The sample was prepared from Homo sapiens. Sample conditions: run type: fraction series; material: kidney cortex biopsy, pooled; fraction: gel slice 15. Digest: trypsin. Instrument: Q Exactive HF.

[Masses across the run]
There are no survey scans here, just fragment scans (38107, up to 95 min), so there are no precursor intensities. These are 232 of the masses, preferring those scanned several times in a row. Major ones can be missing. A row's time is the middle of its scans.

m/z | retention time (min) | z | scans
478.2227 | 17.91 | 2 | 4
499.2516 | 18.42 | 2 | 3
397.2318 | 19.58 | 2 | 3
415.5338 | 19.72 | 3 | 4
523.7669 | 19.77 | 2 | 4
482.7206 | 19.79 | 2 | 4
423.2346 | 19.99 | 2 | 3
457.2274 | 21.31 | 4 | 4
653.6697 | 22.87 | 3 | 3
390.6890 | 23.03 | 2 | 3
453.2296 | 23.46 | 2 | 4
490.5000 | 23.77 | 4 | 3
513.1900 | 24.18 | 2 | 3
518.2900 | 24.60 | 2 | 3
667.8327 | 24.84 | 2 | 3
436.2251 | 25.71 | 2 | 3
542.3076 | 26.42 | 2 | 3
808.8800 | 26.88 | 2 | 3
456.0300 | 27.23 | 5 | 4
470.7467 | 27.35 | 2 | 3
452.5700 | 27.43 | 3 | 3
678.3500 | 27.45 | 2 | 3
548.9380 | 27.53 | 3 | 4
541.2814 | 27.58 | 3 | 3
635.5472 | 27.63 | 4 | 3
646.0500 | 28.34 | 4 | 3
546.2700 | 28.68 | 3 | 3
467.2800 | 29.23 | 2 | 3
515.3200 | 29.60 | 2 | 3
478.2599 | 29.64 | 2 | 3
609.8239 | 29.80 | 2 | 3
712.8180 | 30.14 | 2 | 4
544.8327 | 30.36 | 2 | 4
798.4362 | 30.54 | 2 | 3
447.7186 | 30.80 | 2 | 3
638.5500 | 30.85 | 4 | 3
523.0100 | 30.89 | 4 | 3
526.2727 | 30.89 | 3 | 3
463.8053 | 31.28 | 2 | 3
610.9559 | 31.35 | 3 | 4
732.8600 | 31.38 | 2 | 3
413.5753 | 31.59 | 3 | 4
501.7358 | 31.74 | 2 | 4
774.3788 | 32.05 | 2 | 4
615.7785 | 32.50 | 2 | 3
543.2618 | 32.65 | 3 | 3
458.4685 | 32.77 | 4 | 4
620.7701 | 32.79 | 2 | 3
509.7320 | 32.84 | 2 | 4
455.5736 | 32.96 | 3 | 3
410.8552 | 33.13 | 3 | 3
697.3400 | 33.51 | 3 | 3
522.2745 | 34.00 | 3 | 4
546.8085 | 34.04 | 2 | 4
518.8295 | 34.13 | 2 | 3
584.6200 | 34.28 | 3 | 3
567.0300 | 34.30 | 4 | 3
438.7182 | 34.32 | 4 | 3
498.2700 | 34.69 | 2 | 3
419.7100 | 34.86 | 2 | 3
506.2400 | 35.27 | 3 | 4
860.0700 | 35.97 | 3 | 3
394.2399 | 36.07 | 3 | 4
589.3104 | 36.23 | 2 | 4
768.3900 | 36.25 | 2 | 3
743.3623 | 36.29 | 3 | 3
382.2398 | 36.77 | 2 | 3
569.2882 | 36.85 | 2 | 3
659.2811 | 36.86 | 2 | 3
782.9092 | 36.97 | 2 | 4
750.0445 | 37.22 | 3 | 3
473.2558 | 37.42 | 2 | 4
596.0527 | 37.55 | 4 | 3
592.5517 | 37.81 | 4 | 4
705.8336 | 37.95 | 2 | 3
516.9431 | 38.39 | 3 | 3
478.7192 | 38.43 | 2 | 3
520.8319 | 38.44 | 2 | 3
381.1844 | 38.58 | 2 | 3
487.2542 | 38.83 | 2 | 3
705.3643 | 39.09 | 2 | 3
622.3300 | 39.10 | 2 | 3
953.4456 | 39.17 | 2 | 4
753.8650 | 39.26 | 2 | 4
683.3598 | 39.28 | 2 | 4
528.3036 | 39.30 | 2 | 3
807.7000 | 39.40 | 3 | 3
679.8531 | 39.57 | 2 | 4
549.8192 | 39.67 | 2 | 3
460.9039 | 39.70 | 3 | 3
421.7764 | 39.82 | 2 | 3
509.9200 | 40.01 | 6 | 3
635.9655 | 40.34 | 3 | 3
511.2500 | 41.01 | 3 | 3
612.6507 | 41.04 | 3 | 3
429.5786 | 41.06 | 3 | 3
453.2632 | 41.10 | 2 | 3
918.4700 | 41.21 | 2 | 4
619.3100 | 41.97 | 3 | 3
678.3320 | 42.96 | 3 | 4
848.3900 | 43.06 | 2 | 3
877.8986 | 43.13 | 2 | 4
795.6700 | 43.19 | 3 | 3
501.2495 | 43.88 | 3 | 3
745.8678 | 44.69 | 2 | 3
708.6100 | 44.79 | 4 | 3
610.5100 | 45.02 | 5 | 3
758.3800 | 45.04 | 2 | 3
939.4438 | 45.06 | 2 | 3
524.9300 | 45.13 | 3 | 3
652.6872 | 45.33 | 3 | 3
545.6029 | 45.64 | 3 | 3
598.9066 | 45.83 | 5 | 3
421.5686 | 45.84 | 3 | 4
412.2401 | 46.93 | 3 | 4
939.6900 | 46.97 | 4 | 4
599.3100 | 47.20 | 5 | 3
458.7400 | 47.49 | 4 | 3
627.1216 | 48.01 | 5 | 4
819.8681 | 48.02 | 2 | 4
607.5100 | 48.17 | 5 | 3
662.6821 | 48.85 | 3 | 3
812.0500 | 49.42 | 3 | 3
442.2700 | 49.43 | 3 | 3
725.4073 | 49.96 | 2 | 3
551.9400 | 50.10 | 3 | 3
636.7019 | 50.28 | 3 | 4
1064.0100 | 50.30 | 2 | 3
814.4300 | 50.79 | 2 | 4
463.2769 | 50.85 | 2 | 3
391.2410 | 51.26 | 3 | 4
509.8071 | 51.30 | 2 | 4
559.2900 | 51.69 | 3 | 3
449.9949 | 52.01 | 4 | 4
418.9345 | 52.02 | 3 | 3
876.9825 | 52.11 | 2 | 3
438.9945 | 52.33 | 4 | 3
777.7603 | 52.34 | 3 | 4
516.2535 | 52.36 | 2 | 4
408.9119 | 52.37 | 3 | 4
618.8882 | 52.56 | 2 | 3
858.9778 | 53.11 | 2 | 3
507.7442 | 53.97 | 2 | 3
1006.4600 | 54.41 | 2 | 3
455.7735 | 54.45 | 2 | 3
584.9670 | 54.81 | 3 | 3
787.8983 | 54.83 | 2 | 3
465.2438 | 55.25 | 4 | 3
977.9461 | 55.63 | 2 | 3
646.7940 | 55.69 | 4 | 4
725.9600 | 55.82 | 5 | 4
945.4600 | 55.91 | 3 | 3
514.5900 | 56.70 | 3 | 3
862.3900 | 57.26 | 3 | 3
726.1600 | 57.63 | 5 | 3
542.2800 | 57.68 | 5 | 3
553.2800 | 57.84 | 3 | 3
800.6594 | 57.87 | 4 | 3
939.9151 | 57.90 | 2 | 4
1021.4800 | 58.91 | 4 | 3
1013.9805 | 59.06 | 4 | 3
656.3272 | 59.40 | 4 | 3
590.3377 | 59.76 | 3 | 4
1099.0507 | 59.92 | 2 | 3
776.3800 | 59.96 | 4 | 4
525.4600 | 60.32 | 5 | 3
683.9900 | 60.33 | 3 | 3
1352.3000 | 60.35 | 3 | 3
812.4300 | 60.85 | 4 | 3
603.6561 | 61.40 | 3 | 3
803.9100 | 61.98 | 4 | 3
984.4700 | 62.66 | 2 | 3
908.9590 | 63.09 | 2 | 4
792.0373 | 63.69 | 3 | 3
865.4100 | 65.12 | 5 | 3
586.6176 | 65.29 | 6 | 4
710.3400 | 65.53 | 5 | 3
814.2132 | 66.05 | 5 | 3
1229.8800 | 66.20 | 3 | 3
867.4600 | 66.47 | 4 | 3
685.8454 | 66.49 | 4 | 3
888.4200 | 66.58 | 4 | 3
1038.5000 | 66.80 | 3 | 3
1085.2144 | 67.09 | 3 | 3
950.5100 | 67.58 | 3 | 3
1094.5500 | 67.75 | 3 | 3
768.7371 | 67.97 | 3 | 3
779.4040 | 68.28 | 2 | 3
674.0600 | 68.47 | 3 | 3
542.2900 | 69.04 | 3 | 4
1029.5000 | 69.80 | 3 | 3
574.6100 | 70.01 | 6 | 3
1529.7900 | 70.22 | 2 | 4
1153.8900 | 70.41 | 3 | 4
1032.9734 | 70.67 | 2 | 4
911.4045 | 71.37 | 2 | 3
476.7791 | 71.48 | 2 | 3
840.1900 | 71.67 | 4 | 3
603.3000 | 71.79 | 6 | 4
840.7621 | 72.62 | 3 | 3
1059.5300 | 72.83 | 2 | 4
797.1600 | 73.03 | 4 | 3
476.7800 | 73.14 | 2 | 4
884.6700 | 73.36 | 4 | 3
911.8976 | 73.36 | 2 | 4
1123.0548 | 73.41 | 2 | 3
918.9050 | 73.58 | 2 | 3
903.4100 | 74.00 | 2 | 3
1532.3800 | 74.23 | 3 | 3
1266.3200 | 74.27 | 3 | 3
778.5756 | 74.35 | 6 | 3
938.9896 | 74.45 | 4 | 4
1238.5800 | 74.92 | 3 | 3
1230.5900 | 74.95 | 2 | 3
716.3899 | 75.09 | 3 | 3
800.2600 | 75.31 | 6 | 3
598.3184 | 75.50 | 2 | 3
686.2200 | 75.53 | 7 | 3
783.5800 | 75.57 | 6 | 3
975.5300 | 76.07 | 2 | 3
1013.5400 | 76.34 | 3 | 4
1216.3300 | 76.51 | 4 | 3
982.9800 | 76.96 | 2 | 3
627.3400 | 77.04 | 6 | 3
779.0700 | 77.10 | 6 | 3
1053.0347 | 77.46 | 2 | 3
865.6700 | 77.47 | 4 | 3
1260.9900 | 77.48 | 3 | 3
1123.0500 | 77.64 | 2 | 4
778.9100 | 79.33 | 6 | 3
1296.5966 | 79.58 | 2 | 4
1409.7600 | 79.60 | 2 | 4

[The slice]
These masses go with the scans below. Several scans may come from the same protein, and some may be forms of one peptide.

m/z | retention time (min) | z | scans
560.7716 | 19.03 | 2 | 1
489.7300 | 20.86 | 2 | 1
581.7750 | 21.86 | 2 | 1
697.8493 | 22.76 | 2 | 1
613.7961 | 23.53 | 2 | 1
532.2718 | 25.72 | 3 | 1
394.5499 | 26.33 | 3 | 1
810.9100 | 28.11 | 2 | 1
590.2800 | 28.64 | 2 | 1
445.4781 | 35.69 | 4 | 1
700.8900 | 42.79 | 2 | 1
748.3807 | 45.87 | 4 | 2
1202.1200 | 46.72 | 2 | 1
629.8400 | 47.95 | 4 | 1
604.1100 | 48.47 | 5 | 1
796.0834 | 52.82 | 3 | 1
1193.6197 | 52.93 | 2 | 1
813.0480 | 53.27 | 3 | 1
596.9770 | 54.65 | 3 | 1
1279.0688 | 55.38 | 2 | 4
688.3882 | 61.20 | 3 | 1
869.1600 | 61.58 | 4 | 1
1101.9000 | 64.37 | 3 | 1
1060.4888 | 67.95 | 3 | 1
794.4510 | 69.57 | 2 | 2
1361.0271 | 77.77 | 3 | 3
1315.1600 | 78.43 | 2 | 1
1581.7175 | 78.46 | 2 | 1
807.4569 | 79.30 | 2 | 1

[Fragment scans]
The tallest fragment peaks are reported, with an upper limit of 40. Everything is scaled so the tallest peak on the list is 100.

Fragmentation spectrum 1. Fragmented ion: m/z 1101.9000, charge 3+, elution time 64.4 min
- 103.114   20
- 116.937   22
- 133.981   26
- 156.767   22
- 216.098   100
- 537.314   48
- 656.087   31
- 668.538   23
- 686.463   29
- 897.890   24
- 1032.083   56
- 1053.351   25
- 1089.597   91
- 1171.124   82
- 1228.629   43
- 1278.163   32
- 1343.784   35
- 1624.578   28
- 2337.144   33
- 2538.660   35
Labelled peaks: 686.463 -> y6, 1343.784 -> y12, 1032.083 -> y20(2+), 1089.597 -> y21(2+) +N(deam), 1171.124 -> y22(2+) +Y, 1228.629 -> y23(2+) +D, 1278.163 -> y24(2+) +V, 216.098 -> b2 +SQ
Assignment: SQIQEYVDYN(deam)GGAGVQHIALKTEDIITAIR 0.90

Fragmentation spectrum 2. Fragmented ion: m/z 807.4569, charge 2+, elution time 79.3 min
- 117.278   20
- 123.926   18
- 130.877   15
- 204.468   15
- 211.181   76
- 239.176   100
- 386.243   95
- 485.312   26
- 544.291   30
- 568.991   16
Labelled peaks: 544.291 -> y4, 239.176 -> b2 +(+26)-IV, 386.243 -> b3 +F, 485.312 -> b4 +V, 211.181 -> a2
Assignment: (+26)-IVFVLSSALNPWNK 0.40

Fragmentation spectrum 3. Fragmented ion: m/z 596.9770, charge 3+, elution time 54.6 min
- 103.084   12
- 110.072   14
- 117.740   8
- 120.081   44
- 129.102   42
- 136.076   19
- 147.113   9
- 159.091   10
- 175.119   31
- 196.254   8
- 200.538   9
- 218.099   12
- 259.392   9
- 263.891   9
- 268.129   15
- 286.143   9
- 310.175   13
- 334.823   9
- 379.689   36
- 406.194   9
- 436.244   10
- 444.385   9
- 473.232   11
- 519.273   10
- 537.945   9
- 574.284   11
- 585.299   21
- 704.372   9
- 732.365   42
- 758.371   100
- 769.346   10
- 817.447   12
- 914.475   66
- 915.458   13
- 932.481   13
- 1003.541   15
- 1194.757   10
Labelled peaks: 147.113 -> y1 +K, 310.175 -> y2 +Y, 574.284 -> y4 +TY, 758.371 -> y6 +PS, 379.689 -> y6(2+), 585.299 -> b5, 732.365 -> b6 +F, 932.481 -> b8 +LS, 129.102 -> y1-18, 914.475 -> b8-18, 915.458 -> b8-17, 704.372 -> a6, 120.081 -> imm F, 136.076 -> imm Y
Assignment: ERGLEFLSVPSTYYK 0.99

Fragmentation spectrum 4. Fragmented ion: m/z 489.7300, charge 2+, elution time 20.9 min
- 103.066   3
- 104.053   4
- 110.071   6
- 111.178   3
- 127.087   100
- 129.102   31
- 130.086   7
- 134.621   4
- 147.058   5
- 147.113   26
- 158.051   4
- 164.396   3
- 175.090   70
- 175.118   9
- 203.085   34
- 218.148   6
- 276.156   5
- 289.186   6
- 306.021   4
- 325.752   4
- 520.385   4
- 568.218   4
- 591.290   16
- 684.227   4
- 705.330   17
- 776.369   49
Labelled peaks: 147.113 -> y1 +K, 218.148 -> y2 +A, 289.186 -> y3 +A, 591.290 -> y5 +C(pam)Q, 705.330 -> y6 +N, 776.369 -> y7 +A, 203.085 -> b2 +AM, 129.102 -> y1-18, 130.086 -> y1-17, 175.090 -> a2, 104.053 -> imm M
Assignment: AMANC(pam)QAAK 0.75

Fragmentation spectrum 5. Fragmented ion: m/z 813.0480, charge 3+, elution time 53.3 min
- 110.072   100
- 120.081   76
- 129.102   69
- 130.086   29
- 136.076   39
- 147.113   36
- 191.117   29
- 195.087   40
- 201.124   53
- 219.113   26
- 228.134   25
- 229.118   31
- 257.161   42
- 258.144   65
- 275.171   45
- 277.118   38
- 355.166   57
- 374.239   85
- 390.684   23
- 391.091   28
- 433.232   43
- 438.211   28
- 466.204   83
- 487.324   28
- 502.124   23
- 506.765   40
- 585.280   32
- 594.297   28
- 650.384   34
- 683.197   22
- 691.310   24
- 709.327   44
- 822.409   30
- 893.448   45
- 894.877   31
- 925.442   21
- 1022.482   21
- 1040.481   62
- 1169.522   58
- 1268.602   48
Labelled peaks: 147.113 -> y1 +K, 275.171 -> y2 +Q, 374.239 -> y3 +V, 487.324 -> y4 +I, 650.384 -> y5 +Y, 925.442 -> y7 +C(cam)D, 1040.481 -> y8 +D, 1169.522 -> y9 +E, 195.087 -> b2 +HG, 466.204 -> b5 +DGV, 594.297 -> b6 +K, 709.327 -> b7 +D, 355.166 -> b7(2+), 822.409 -> b8 +I, 893.448 -> b9 +A, 585.280 -> b11(2+) +FE, 129.102 -> y1-18, 130.086 -> y1-17, 257.161 -> y2-18, 258.144 -> y2-17, 691.310 -> b7-18, 438.211 -> a5, 191.117 -> internal-AF-28, 201.124 -> internal-DI-28, 219.113 -> internal-AF, 228.134 -> internal-VQ, 229.118 -> internal-DI, 277.118 -> internal-FE, 391.091 -> internal-DC(cam)D, 110.072 -> imm H, 120.081 -> imm F, 136.076 -> imm Y
Assignment: HGDGVKDIAFEVEDC(cam)DYIVQK 0.99

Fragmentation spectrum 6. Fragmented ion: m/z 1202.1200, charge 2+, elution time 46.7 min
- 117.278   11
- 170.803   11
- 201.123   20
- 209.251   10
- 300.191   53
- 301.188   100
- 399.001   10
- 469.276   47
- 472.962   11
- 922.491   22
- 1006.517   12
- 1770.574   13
Labelled peaks: 301.188 -> y3 +PGK, 469.276 -> y5 +PA, 922.491 -> y9, 201.123 -> b2 +SI, 300.191 -> b3 +V
Assignment: SIVVANYEESIKM(ox)PINEPAPGK picked at isotope +1 0.55

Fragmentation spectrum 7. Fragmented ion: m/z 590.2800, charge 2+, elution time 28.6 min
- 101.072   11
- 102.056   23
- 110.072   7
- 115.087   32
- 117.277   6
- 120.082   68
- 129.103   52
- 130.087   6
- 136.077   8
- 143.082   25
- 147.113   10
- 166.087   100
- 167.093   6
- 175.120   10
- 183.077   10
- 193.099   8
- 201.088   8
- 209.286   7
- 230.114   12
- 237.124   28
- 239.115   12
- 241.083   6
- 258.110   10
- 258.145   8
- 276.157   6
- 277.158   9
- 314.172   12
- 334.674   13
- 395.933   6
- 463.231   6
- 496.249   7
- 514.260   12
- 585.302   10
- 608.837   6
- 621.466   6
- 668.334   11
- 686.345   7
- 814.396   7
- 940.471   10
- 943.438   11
Labelled peaks: 166.087 -> y1 +F, 237.124 -> y2 +A, 143.082 -> b2 +AA, 514.260 -> b5 +NKE, 585.302 -> b6 +A, 686.345 -> b7 +T, 814.396 -> b8 +Q, 943.438 -> b9 +E, 239.115 -> b3-18, 496.249 -> b5-18, 668.334 -> b7-18, 334.674 -> b7-18(2+), 463.231 -> b9-18(2+), 115.087 -> a2, 183.077 -> internal-EA-18, 201.088 -> internal-EA, 230.114 -> internal-TQ, 258.110 -> internal-QE, 258.145 -> internal-KE, 101.072 -> imm Q, 102.056 -> imm E, 120.082 -> imm F
Assignment: AANKEATQEAF 0.99

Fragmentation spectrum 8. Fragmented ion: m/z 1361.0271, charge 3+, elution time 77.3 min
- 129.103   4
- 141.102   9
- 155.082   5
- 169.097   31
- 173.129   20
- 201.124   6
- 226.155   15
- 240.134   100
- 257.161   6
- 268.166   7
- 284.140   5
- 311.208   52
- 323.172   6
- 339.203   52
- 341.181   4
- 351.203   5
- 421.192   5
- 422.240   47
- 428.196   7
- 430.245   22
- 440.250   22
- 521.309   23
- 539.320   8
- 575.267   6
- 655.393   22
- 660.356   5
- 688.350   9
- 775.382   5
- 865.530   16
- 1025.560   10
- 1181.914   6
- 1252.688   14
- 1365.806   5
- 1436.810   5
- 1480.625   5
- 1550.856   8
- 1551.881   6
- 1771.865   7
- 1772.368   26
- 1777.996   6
Labelled peaks: 430.245 -> y3 +PWK, 655.393 -> y5 +PK, 865.530 -> y7 +PL, 1025.560 -> y8 +C(cam), 1252.688 -> y10 +NL, 1436.810 -> y12 +AI, 1550.856 -> y13 +N, 1771.865 -> y32(2+), 201.124 -> b2 +TV, 440.250 -> b5 +PAA, 539.320 -> b6 +V, 129.103 -> y1-18, 351.203 -> b4-18, 422.240 -> b5-18, 521.309 -> b6-18, 173.129 -> a2, 240.134 -> internal-PAA, 268.166 -> internal-VPA, 339.203 -> internal-VPAA, 421.192 -> internal-IC(cam)F, 428.196 -> internal-PGIC(cam), 575.267 -> internal-PGIC(cam)F, 688.350 -> internal-PGIC(cam)FL, 1772.368 -> y32(2+) M+1
Assignment: TVPAAVPGIC(cam)FLSGGMSEEDATLNLNAINLC(cam)PLPKPWK 0.90

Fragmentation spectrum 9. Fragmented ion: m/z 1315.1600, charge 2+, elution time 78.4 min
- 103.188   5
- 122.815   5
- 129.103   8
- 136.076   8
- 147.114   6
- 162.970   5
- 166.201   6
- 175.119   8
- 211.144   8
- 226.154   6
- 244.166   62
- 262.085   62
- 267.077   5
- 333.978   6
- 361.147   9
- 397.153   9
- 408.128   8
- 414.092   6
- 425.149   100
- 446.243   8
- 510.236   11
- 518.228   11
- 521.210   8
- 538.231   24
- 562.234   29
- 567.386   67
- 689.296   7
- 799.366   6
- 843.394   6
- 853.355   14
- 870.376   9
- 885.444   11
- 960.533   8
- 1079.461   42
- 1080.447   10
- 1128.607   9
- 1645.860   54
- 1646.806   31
Labelled peaks: 147.114 -> y1 +K, 244.166 -> y2 +P, 567.386 -> y5 +PLL, 960.533 -> y8 +FMD, 1128.607 -> y10 +PA, 1645.860 -> y15, 262.085 -> b2 +M(ox)N, 425.149 -> b3 +Y, 538.231 -> b4 +I, 870.376 -> b7 +GQF, 129.103 -> y1-18, 226.154 -> y2-18, 408.128 -> b3-17, 521.210 -> b4-17, 853.355 -> b7-17, 397.153 -> a3, 510.236 -> a4, 211.144 -> internal-LP, 446.243 -> internal-IGQF, 518.228 -> internal-PGYEA, 562.234 -> internal-PAFMD, 136.076 -> imm Y
Assignment: M(ox)NYIGQFLPGYEAPAFMDPLLPK picked at isotope +1 0.90

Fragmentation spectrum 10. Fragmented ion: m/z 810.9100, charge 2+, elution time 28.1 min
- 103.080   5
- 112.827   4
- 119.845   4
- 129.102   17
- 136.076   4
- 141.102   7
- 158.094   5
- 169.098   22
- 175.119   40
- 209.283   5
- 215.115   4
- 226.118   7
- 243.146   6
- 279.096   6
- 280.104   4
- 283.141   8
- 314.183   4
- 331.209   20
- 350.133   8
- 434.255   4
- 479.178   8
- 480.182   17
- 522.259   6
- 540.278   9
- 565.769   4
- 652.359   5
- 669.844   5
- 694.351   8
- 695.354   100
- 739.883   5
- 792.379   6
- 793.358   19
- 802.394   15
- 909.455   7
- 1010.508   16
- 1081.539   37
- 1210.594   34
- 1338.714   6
Labelled peaks: 175.119 -> y1 +R, 434.255 -> y3 +MK, 652.359 -> y5 +AF, 909.455 -> y7 +QE, 1010.508 -> y8 +T, 1081.539 -> y9 +A, 1210.594 -> y10 +E, 669.844 -> y11(2+) +K, 169.098 -> b2 +(+26)-AA, 283.141 -> b3 +N, 540.278 -> b5 +KE, 158.094 -> y1-17, 694.351 -> b7-18, 141.102 -> a2, 802.394 -> p-17(2+), 243.146 -> internal-NK, 314.183 -> internal-ANK
Assignment: (+26)-AANKEATQEAFMKR 0.85

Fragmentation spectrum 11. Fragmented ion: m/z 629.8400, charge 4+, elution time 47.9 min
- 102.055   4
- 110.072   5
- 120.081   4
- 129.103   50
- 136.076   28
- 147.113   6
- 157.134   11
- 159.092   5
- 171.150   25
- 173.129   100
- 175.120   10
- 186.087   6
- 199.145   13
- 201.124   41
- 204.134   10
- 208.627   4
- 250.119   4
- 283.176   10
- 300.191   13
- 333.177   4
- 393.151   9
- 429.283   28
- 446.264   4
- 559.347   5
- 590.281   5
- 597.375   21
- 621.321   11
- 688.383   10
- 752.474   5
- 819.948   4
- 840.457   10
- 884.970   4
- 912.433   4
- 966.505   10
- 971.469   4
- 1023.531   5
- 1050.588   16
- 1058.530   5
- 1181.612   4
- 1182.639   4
Labelled peaks: 147.113 -> y1 +K, 429.283 -> y4 +PGK, 597.375 -> y6 +PA, 840.457 -> y8 +NE, 1050.588 -> y10 +PI, 819.948 -> y15(2+), 1058.530 -> y19(2+), 201.124 -> b2 +SI, 300.191 -> b3 +V, 129.103 -> y1-18, 173.129 -> a2, 171.150 -> internal-VV-28, 186.087 -> internal-AN, 199.145 -> internal-VV, 283.176 -> internal-PGK, 102.055 -> imm E, 136.076 -> imm Y
Assignment: SIVVANYEESIKMPINEPAPGKK picked at isotope +2 0.85

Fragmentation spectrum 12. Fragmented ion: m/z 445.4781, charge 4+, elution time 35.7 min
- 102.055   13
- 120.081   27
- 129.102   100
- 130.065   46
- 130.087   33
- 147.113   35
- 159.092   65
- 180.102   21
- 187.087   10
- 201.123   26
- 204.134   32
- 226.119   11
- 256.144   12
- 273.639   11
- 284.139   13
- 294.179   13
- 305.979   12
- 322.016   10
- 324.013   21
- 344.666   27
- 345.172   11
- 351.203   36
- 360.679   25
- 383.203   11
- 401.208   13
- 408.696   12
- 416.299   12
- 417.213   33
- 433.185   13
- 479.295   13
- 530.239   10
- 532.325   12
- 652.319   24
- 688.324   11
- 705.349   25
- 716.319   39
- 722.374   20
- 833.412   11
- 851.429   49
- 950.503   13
Labelled peaks: 147.113 -> y1 +K, 204.134 -> y2 +G, 351.203 -> y3 +F, 479.295 -> y4 +K, 722.374 -> y6 +QD, 851.429 -> y7 +E, 950.503 -> y8 +V, 833.412 -> y13(2+), 273.639 -> b4(2+), 129.102 -> y1-18, 130.087 -> y1-17, 705.349 -> y6-17, 417.213 -> y7-18(2+), 256.144 -> internal-PW-28, 284.139 -> internal-PW, 383.203 -> internal-REP, 433.185 -> internal-M(ox)RE, 530.239 -> internal-M(ox)REP, 102.055 -> imm E, 120.081 -> imm F, 159.092 -> imm W
Assignment: IM(ox)REPWVEQDKFGK 0.99

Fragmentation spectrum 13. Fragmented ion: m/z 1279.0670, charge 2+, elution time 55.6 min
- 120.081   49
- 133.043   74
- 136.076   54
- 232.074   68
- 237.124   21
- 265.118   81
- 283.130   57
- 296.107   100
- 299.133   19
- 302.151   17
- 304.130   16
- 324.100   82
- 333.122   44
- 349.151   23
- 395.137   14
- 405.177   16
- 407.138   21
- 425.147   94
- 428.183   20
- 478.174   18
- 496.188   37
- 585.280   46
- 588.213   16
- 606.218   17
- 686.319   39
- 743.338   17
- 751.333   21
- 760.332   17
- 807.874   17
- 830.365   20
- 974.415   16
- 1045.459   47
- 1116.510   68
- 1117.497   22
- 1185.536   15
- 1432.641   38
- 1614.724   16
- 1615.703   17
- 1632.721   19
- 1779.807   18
Labelled peaks: 283.130 -> y2 +TY, 606.218 -> y4 +C(cam)Y, 349.151 -> b3 +GQY, 585.280 -> b5 +VH, 686.319 -> b6 +T, 743.338 -> b7 +G, 830.365 -> b8 +S, 974.415 -> b10 +SG, 1045.459 -> b11 +A, 1116.510 -> b12 +A, 1432.641 -> b15 +STQ, 760.332 -> b16(2+) +S, 1632.721 -> b17 +L, 1779.807 -> b18 +F, 265.118 -> y2-18, 428.183 -> y3-18, 588.213 -> y4-18, 1185.536 -> b13-18, 751.333 -> b16-18(2+), 1614.724 -> b17-18, 1615.703 -> b17-17, 807.874 -> b17-18(2+), 232.074 -> internal-AC(cam), 324.100 -> internal-C(cam)Y, 333.122 -> internal-TAC(cam), 395.137 -> internal-AC(cam)Y, 425.147 -> internal-C(cam)YT, 120.081 -> imm F, 133.043 -> imm C(cam), 136.076 -> imm Y
Assignment: GQYVHTGSSGAASTQSLFTAC(cam)YTY 0.99

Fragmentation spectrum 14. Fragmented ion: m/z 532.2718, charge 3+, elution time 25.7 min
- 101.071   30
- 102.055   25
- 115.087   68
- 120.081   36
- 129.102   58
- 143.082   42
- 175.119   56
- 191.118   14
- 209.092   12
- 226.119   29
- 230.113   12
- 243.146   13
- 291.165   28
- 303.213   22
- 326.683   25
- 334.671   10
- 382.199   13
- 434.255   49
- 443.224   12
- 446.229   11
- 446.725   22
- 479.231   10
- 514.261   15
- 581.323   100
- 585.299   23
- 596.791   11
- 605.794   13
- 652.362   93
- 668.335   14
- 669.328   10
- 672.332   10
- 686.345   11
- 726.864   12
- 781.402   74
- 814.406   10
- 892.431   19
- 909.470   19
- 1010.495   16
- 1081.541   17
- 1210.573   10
Against scan 10, the neutral mass is about 26.01 Da lighter. Recurring here: that scan's y1, y3, y5, y7 and y9. Shifted by that mass: scan 10's b2 to 143.082, b5 to 514.261.
Labelled peaks: 175.119 -> y1 +R, 303.213 -> y2 +K, 434.255 -> y3 +M, 581.323 -> y4 +F, 291.165 -> y4(2+), 652.362 -> y5 +A, 326.683 -> y5(2+), 781.402 -> y6 +E, 909.470 -> y7 +Q, 1081.541 -> y9 +AT, 605.794 -> y10(2+) +E, 726.864 -> y12(2+) +NK, 143.082 -> b2 +AA, 514.261 -> b5 +NKE, 585.299 -> b6 +A, 686.345 -> b7 +T, 814.406 -> b8 +Q, 382.199 -> y6-18(2+), 892.431 -> y7-17, 446.229 -> y7-18(2+), 446.725 -> y7-17(2+), 596.791 -> y10-18(2+), 668.335 -> b7-18, 669.328 -> b7-17, 334.671 -> b7-18(2+), 115.087 -> a2, 230.113 -> internal-TQ, 243.146 -> internal-NK, 443.224 -> internal-ANKE, 101.071 -> imm Q, 102.055 -> imm E, 120.081 -> imm F
Assignment: AANKEATQEAFMKR 0.99

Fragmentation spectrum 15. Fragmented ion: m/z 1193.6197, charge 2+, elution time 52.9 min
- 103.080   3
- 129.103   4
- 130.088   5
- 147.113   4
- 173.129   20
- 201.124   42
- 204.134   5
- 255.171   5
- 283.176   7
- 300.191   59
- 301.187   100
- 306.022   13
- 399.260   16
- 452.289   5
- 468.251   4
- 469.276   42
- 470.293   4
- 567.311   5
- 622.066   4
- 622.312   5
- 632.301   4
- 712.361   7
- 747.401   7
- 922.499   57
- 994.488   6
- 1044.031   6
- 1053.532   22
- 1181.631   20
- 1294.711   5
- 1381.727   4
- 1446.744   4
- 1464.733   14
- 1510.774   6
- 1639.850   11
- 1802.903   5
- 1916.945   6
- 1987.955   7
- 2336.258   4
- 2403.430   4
Labelled peaks: 147.113 -> y1 +K, 204.134 -> y2 +G, 301.187 -> y3 +P, 469.276 -> y5 +PA, 712.361 -> y7 +NE, 922.499 -> y9 +PI, 1053.532 -> y10 +M, 1181.631 -> y11 +K, 1294.711 -> y12 +I, 1381.727 -> y13 +S, 1510.774 -> y14 +E, 1639.850 -> y15 +E, 1802.903 -> y16 +Y, 1916.945 -> y17 +N, 1987.955 -> y18 +A, 994.488 -> y18(2+), 1044.031 -> y19(2+) +V, 201.124 -> b2 +SI, 300.191 -> b3 +V, 399.260 -> b4 +V, 470.293 -> b5 +A, 747.401 -> b7 +NY, 1464.733 -> b13, 129.103 -> y1-18, 130.088 -> y1-17, 283.176 -> y3-18, 452.289 -> b5-18, 567.311 -> b6-17, 1446.744 -> b13-18, 173.129 -> a2
Assignment: SIVVANYEESIKMPINEPAPGK 0.99

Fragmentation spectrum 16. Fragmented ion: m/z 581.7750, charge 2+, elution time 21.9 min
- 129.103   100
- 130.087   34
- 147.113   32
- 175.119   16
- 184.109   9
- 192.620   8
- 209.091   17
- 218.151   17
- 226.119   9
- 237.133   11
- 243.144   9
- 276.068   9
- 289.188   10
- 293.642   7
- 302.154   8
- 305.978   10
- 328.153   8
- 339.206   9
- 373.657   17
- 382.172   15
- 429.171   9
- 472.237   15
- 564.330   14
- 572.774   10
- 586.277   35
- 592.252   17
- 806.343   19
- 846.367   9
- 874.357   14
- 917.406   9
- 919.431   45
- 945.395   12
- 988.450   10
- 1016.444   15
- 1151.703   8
Labelled peaks: 147.113 -> y1 +K, 218.151 -> y2 +A, 289.188 -> y3 +A, 472.237 -> b4, 586.277 -> b5 +N, 293.642 -> b5(2+), 373.657 -> b6(2+) +C(cam), 874.357 -> b7 +Q, 945.395 -> b8 +A, 1016.444 -> b9 +A, 129.103 -> y1-18, 130.087 -> y1-17, 237.133 -> b2-17, 429.171 -> b7-17(2+), 846.367 -> a7, 917.406 -> a8, 988.450 -> a9, 572.774 -> p-18(2+)
Assignment: (+26)-RAM(ox)ANC(cam)QAAK 0.80

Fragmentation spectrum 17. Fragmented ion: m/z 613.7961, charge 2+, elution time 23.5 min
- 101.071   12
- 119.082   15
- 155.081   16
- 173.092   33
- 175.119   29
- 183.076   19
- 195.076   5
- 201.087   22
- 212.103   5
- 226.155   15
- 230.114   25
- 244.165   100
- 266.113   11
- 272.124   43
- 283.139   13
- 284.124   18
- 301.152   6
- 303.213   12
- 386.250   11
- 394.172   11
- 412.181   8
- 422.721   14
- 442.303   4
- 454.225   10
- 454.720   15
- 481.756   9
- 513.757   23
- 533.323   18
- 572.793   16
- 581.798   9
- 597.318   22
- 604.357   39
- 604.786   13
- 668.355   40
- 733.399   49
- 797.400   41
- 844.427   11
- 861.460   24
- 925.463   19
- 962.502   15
Labelled peaks: 175.119 -> y1 +R, 303.213 -> y2 +K, 597.318 -> y4 +FM(ox), 668.355 -> y5 +A, 797.400 -> y6 +E, 925.463 -> y7 +Q, 513.757 -> y8(2+) +T, 201.087 -> b2 +EA, 386.250 -> y3-64, 533.323 -> y4-64, 604.357 -> y5-64, 733.399 -> y6-64, 861.460 -> y7-64, 454.225 -> y7-18(2+), 454.720 -> y7-17(2+), 962.502 -> y8-64, 481.756 -> y8-64(2+), 183.076 -> b2-18, 284.124 -> b3-18, 412.181 -> b4-18, 173.092 -> a2, 581.798 -> p-64(2+), 604.786 -> p-18(2+), 283.139 -> internal-ATQ-18, 301.152 -> internal-ATQ, 101.071 -> imm Q
Assignment: EATQEAFM(ox)KR 0.99

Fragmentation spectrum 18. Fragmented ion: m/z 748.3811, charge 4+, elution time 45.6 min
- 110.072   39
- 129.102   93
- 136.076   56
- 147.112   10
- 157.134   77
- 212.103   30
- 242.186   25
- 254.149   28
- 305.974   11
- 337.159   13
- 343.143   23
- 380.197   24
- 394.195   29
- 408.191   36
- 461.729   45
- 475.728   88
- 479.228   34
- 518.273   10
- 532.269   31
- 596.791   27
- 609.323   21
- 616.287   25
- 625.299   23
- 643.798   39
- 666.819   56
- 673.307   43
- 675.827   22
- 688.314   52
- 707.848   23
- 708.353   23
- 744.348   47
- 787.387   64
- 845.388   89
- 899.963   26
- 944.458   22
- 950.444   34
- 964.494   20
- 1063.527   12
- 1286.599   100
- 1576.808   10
Labelled peaks: 147.112 -> y1 +K, 408.191 -> y3 +C(cam)T, 479.228 -> y4 +A, 616.287 -> y5 +H, 673.307 -> y6 +G, 337.159 -> y6(2+), 744.348 -> y7 +A, 845.388 -> y8 +T, 944.458 -> y9 +V, 1286.599 -> y12 +PNM, 643.798 -> y12(2+), 707.848 -> y13(2+) +K, 899.963 -> y17(2+), 964.494 -> y18(2+) +E, 688.314 -> b6, 787.387 -> b7 +V, 394.195 -> b7(2+), 950.444 -> b8 +Y, 475.728 -> b8(2+), 1063.527 -> b9 +L, 532.269 -> b9(2+), 596.791 -> b10(2+) +E, 625.299 -> b11(2+) +G, 675.827 -> b12(2+) +T, 1576.808 -> b14 +LL, 129.102 -> y1-18, 666.819 -> b12-18(2+), 157.134 -> a2, 212.103 -> internal-PN, 242.186 -> internal-LK, 343.143 -> internal-PNM, 110.072 -> imm H, 136.076 -> imm Y, 708.353 -> y13(2+) M+1
Assignment: ALNDHHVYLEGTLLKPNMVTAGHAC(cam)TK 0.99

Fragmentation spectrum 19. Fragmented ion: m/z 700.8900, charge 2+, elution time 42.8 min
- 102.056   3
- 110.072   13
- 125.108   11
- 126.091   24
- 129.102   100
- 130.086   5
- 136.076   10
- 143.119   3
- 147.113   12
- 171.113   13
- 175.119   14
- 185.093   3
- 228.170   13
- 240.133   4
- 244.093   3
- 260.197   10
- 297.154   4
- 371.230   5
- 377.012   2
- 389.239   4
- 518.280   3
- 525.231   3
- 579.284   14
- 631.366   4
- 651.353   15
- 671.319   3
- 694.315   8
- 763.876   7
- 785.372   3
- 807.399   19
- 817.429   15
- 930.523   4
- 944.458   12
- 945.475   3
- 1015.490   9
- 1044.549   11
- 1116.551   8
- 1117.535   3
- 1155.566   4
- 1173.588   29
Labelled peaks: 147.113 -> y1 +K, 260.197 -> y2 +L, 389.239 -> y3 +E, 518.280 -> y4 +E, 631.366 -> y5 +L, 817.429 -> y7 +DA, 930.523 -> y8 +I, 1044.549 -> y9 +N, 1173.588 -> y10 +E, 651.353 -> y11(2+) +K, 228.170 -> b2 +VK, 129.102 -> y1-18, 130.086 -> y1-17, 371.230 -> y3-18, 102.056 -> imm E
Assignment: VKENIDALEELK 0.90

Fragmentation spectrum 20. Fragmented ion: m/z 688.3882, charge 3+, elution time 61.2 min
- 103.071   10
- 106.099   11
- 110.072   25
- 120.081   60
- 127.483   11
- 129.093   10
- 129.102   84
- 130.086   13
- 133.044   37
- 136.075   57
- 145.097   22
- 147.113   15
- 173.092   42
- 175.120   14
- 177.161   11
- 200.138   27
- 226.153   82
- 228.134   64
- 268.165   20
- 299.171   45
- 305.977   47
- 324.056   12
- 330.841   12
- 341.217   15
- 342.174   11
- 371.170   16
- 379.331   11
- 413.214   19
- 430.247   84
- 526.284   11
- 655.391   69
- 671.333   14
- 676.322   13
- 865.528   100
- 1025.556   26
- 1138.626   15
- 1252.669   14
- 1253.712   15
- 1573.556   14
Against scan 8, the neutral mass is about 2017.92 Da lighter. Recurring here: scan 8's y3, y5, y7, y8 and y10.
Labelled peaks: 147.113 -> y1 +K, 430.247 -> y3 +PW, 655.391 -> y5 +PK, 865.528 -> y7 +PL, 1025.556 -> y8 +C(cam), 1138.626 -> y9 +L, 1252.669 -> y10 +N, 173.092 -> b2 +AT, 129.102 -> y1-18, 130.086 -> y1-17, 413.214 -> y3-17, 268.165 -> b3-18, 145.097 -> a2, 299.171 -> internal-LNA, 341.217 -> internal-LNL, 342.174 -> internal-NLN, 133.044 -> imm C(cam)
Assignment: ATLNLNAINLC(cam)PLPKPWK 0.90

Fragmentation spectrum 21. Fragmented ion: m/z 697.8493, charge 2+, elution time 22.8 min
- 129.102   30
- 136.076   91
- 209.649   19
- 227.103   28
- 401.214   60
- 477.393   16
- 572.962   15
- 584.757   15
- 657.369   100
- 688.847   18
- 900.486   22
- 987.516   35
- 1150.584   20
Labelled peaks: 401.214 -> y3 +PER, 657.369 -> y6 +GAK, 900.486 -> y8 +DK, 987.516 -> y9 +S, 1150.584 -> y10 +Y, 227.103 -> b2-18, 688.847 -> p-18(2+), 136.076 -> imm Y
Assignment: (ac)-TTYSDKGAKPER 0.90

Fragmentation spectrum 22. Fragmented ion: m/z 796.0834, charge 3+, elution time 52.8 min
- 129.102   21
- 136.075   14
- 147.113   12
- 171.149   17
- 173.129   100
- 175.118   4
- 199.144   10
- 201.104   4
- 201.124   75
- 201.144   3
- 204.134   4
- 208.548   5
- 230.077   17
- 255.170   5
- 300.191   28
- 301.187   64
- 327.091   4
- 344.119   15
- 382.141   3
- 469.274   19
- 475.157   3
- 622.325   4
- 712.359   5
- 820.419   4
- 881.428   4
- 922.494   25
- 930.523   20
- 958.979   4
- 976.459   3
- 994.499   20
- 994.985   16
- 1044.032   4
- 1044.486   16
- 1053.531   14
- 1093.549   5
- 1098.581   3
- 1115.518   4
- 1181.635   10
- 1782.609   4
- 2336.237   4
The same neutral mass as scan 15, at another charge and at about the same time. The peaks in common include that scan's y3, y5, y7, y9, y10, y11, y18(2+) and y19(2+).
Labelled peaks: 147.113 -> y1 +K, 204.134 -> y2 +G, 301.187 -> y3 +P, 469.274 -> y5 +PA, 712.359 -> y7 +NE, 922.494 -> y9 +PI, 1053.531 -> y10 +M, 1181.635 -> y11 +K, 820.419 -> y15(2+), 958.979 -> y17(2+) +NY, 994.499 -> y18(2+) +A, 1044.032 -> y19(2+) +V, 1093.549 -> y20(2+) +V, 201.124 -> b2 +SI, 300.191 -> b3 +V, 129.102 -> y1-18, 173.129 -> a2, 171.149 -> internal-VV-28, 199.144 -> internal-VV, 136.075 -> imm Y
Assignment: SIVVANYEESIKMPINEPAPGK 0.99

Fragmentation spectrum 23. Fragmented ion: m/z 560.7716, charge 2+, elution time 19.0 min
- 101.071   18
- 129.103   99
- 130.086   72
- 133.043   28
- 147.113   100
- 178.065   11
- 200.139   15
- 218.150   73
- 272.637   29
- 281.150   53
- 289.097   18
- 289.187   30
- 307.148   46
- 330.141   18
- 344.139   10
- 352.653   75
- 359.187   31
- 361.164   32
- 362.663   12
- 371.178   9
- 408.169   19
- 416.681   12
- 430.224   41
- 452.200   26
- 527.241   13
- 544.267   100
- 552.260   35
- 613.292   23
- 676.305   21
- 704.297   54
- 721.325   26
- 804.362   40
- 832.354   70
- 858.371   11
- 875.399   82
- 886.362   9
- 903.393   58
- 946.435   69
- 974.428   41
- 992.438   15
Labelled peaks: 147.113 -> y1 +K, 218.150 -> y2 +A, 289.187 -> y3 +A, 359.187 -> b3 +RAM, 430.224 -> b4 +A, 544.267 -> b5 +N, 272.637 -> b5(2+), 704.297 -> b6 +C(cam), 352.653 -> b6(2+), 832.354 -> b7 +Q, 416.681 -> b7(2+), 903.393 -> b8 +A, 452.200 -> b8(2+), 974.428 -> b9 +A, 129.103 -> y1-18, 130.086 -> y1-17, 200.139 -> y2-18, 527.241 -> b5-17, 344.139 -> b6-17(2+), 408.169 -> b7-17(2+), 886.362 -> b8-17, 676.305 -> a6, 804.362 -> a7, 875.399 -> a8, 946.435 -> a9, 552.260 -> p-17(2+), 289.097 -> internal-C(cam)Q, 101.071 -> imm Q, 133.043 -> imm C(cam)
Assignment: RAMANC(cam)QAAK 0.99

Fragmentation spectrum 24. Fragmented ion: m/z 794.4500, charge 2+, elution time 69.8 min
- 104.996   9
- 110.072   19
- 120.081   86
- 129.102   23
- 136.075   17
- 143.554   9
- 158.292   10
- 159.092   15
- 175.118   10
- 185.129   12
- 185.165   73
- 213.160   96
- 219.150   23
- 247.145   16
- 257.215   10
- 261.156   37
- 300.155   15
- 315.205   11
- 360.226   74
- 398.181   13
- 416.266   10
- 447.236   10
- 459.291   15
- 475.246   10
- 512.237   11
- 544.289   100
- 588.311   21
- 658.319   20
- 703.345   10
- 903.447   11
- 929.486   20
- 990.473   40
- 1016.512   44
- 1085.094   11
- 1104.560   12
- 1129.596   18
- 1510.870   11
Labelled peaks: 261.156 -> y2 +NK, 447.236 -> y3 +W, 544.289 -> y4 +P, 658.319 -> y5 +N, 929.486 -> y8 +SAL, 1016.512 -> y9 +S, 1129.596 -> y10 +L, 213.160 -> b2 +IV, 360.226 -> b3 +F, 459.291 -> b4 +V, 129.102 -> y1-18, 185.165 -> a2, 185.129 -> internal-AL, 219.150 -> internal-VF-28, 247.145 -> internal-VF, 398.181 -> internal-NPW, 120.081 -> imm F, 159.092 -> imm W
Assignment: IVFVLSSALNPWNK 0.99

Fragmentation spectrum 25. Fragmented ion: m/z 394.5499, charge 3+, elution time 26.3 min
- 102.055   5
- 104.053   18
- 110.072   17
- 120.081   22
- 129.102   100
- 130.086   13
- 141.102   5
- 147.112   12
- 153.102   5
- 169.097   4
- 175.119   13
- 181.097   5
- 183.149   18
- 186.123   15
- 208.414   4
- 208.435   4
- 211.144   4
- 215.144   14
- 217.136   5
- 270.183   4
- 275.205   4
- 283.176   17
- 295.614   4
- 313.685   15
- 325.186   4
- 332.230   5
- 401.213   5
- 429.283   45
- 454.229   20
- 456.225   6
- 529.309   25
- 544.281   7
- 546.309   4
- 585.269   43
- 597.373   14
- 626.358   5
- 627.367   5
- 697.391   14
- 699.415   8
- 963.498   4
Labelled peaks: 147.112 -> y1 +K, 275.205 -> y2 +K, 332.230 -> y3 +G, 429.283 -> y4 +P, 215.144 -> y4(2+), 597.373 -> y6 +PA, 456.225 -> b4, 585.269 -> b5 +E, 129.102 -> y1-18, 130.086 -> y1-17, 283.176 -> internal-PGK, 325.186 -> internal-PIN, 454.229 -> internal-PINE, 102.055 -> imm E, 104.053 -> imm M
Assignment: MPINEPAPGKK 0.99

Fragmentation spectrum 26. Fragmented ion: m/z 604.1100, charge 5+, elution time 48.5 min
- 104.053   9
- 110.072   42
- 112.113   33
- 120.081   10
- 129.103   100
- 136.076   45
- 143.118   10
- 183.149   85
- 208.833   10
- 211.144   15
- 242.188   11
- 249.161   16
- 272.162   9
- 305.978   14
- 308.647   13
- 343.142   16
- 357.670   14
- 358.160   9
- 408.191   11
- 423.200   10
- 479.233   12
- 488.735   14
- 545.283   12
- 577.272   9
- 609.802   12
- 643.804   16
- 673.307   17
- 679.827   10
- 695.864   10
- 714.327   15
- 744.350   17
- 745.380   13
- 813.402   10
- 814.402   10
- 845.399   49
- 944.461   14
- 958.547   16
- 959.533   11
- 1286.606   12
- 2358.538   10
Against scan 18, the neutral mass is about 26.02 Da heavier. Recurring here: that scan's y3, y4, y6, y7, y8, y9, y12 and y12(2+). Shifted by that mass, divided by the ion's charge: that scan's b6 to 714.327, b7 to 813.402, b8(2+) to 488.735, b9(2+) to 545.283, b10(2+) to 609.802.
Labelled peaks: 408.191 -> y3 +C(cam)TK, 479.233 -> y4 +A, 308.647 -> y5(2+) +H, 673.307 -> y6 +G, 744.350 -> y7 +A, 845.399 -> y8 +T, 423.200 -> y8(2+), 944.461 -> y9 +V, 1286.606 -> y12 +PNM, 643.804 -> y12(2+), 211.144 -> b2 +(+26)-AL, 577.272 -> b5 +NDH, 714.327 -> b6 +H, 357.670 -> b6(2+), 813.402 -> b7 +V, 488.735 -> b8(2+) +Y, 545.283 -> b9(2+) +L, 609.802 -> b10(2+) +E, 745.380 -> b13(2+) +GTL, 129.103 -> y1-18, 679.827 -> b12-18(2+), 183.149 -> a2, 242.188 -> internal-LK, 272.162 -> internal-GTL, 343.142 -> internal-PNM, 104.053 -> imm M, 110.072 -> imm H, 136.076 -> imm Y, 814.402 -> b7 M+1
Assignment: (+26)-ALNDHHVYLEGTLLKPNMVTAGHAC(cam)TK 0.85

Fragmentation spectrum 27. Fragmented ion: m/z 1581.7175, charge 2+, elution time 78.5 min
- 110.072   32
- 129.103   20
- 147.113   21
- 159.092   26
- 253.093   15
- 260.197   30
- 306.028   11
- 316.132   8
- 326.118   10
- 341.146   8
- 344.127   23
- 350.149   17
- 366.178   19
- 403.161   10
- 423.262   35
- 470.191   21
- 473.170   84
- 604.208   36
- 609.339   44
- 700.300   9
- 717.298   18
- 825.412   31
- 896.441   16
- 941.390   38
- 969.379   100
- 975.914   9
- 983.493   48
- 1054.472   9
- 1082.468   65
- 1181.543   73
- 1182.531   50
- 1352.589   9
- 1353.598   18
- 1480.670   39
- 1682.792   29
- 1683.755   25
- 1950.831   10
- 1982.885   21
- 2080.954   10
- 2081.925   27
Labelled peaks: 147.113 -> y1 +K, 260.197 -> y2 +L, 423.262 -> y3 +Y, 609.339 -> y4 +W, 825.412 -> y6 +SE, 896.441 -> y7 +A, 983.493 -> y8 +S, 1682.792 -> y14, 2080.954 -> y18, 344.127 -> b3 +C(pyrocam)SL, 473.170 -> b4 +E, 604.208 -> b5 +M, 717.298 -> b6 +I, 969.379 -> b8 +DH, 1082.468 -> b9 +I, 1181.543 -> b10 +V, 1352.589 -> b12 +GN, 1480.670 -> b13 +Q, 129.103 -> y1-18, 326.118 -> b3-18, 316.132 -> a3, 941.390 -> a8, 1054.472 -> a9, 253.093 -> internal-DH, 341.146 -> internal-QPD, 350.149 -> internal-WY, 366.178 -> internal-IDH, 403.161 -> internal-SEW, 470.191 -> internal-PDQE, 700.300 -> internal-PDQEMV, 110.072 -> imm H, 159.092 -> imm W
Assignment: C(pyrocam)SLEMIDHIVGNQPDQEMVSASEWYLK 0.70

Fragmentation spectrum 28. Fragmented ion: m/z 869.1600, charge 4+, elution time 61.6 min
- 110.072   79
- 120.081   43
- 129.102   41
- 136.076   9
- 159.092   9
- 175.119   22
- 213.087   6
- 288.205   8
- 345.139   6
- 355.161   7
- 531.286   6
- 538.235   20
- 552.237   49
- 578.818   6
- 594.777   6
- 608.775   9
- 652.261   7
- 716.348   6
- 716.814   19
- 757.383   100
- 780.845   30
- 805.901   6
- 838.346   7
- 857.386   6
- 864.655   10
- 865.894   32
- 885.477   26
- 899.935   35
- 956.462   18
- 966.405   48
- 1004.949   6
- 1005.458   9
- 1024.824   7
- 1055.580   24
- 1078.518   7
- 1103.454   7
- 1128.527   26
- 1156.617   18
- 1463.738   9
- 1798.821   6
Labelled peaks: 175.119 -> y1 +R, 956.462 -> y17(2+), 1078.518 -> y28(3+), 1103.454 -> b9, 552.237 -> b9(2+), 716.814 -> b12(2+) +ESL, 780.845 -> b13(2+) +Q, 865.894 -> b15(2+) +AV, 857.386 -> b15-17(2+), 110.072 -> imm H, 120.081 -> imm F
Assignment: THNLSFQDC(cam)ESLQAVFDPASC(cam)PHM(ox)LRAPAR picked at isotope +2 0.55

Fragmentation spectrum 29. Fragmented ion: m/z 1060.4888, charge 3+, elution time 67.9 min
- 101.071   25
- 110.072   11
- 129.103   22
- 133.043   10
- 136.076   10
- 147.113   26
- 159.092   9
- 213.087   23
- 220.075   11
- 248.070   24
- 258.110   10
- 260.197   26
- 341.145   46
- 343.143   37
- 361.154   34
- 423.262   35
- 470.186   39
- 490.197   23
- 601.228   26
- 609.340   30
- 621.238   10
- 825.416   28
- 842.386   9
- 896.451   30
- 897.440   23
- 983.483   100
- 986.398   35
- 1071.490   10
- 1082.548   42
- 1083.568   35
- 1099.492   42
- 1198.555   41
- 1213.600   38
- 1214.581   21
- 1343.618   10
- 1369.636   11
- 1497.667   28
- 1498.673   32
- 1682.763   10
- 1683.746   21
Labelled peaks: 147.113 -> y1 +K, 260.197 -> y2 +L, 423.262 -> y3 +Y, 609.340 -> y4 +W, 825.416 -> y6 +SE, 896.451 -> y7 +A, 983.483 -> y8 +S, 1082.548 -> y9 +V, 1213.600 -> y10 +M, 1682.763 -> y14, 248.070 -> b2 +C(cam)S, 361.154 -> b3 +L, 490.197 -> b4 +E, 621.238 -> b5 +M, 986.398 -> b8 +IDH, 1099.492 -> b9 +I, 1198.555 -> b10 +V, 1369.636 -> b12 +GN, 1497.667 -> b13 +Q, 129.103 -> y1-18, 343.143 -> b3-18, 133.043 -> a1, 220.075 -> a2, 1071.490 -> a9, 213.087 -> internal-PD, 258.110 -> internal-QE, 341.145 -> internal-QPD, 470.186 -> internal-PDQE, 601.228 -> internal-PDQEM, 101.071 -> imm Q, 110.072 -> imm H, 136.076 -> imm Y, 159.092 -> imm W, 1498.673 -> b13 M+1
Assignment: C(cam)SLEMIDHIVGNQPDQEMVSASEWYLK 0.99

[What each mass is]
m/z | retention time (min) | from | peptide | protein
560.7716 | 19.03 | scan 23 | RAMANC(cam)QAAK | ALDOB
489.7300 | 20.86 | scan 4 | AMANC(pam)QAAK (uncertain) | ALDOB, if the peptide is right
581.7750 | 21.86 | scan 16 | (+26)-RAM(ox)ANC(cam)QAAK (uncertain) | ALDOB, if the peptide is right
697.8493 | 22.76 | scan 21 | (ac)-TTYSDKGAKPER | HPD
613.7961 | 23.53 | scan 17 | EATQEAFM(ox)KR | ALDOB
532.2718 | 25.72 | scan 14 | AANKEATQEAFMKR | ALDOB
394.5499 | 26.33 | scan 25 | MPINEPAPGKK | HPD
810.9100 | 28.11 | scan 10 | (+26)-AANKEATQEAFMKR | ALDOB
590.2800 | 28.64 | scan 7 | AANKEATQEAF | ALDOB
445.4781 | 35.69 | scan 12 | IM(ox)REPWVEQDKFGK | HPD
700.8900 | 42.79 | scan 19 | VKENIDALEELK | HPD
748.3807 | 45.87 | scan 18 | ALNDHHVYLEGTLLKPNMVTAGHAC(cam)TK | ALDOB
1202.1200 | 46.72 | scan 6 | SIVVANYEESIKM(ox)PINEPAPGK picked at isotope +1 (uncertain) | HPD, if the peptide is right
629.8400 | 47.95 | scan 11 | SIVVANYEESIKMPINEPAPGKK picked at isotope +2 | HPD
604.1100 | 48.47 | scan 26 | (+26)-ALNDHHVYLEGTLLKPNMVTAGHAC(cam)TK | ALDOB
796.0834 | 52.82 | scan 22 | SIVVANYEESIKMPINEPAPGK | HPD
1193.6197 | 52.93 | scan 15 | SIVVANYEESIKMPINEPAPGK | HPD
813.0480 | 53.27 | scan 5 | HGDGVKDIAFEVEDC(cam)DYIVQK | HPD
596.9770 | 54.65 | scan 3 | ERGLEFLSVPSTYYK | HPD
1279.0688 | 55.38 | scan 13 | GQYVHTGSSGAASTQSLFTAC(cam)YTY | ALDOB
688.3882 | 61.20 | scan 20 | ATLNLNAINLC(cam)PLPKPWK | ALDOB
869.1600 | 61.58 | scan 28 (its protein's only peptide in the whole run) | THNLSFQDC(cam)ESLQAVFDPASC(cam)PHM(ox)LRAPAR picked at isotope +2 (uncertain) | RAD9A, if the peptide is right (rests on one peptide)
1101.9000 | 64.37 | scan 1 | SQIQEYVDYN(deam)GGAGVQHIALKTEDIITAIR | HPD
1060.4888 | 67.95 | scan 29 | C(cam)SLEMIDHIVGNQPDQEMVSASEWYLK | HPD
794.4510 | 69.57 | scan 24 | IVFVLSSALNPWNK | HPD
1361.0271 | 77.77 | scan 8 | TVPAAVPGIC(cam)FLSGGMSEEDATLNLNAINLC(cam)PLPKPWK | ALDOB
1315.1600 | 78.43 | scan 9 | M(ox)NYIGQFLPGYEAPAFMDPLLPK picked at isotope +1 | HPD
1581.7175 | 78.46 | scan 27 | C(pyrocam)SLEMIDHIVGNQPDQEMVSASEWYLK (uncertain) | HPD, if the peptide is right
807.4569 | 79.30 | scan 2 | (+26)-IVFVLSSALNPWNK (only a guess) | HPD, if the peptide is right

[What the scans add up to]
- Scans 1, 3, 5, 9, 11, 12, 15, 19, 21, 22, 24, 25 and 29: 12 peptides of 4-hydroxyphenylpyruvate dioxygenase (HPD, P32754). These scans cover residues 2-13, 67-80, 89-109, 117-130, 150-172, 176-202, 226-248, 250-279, 283-297 and 310-321 of its 393 residues. Scans 2, 6 and 27 may belong here too.
- Scans 7, 8, 10, 13, 14, 17, 18, 20, 23 and 26: 8 peptides of Fructose-bisphosphate aldolase B (ALDOB, P05062). These scans cover residues 216-242, 260-297 and 318-364 of its 364 residues. Scans 4 and 16 may belong here too.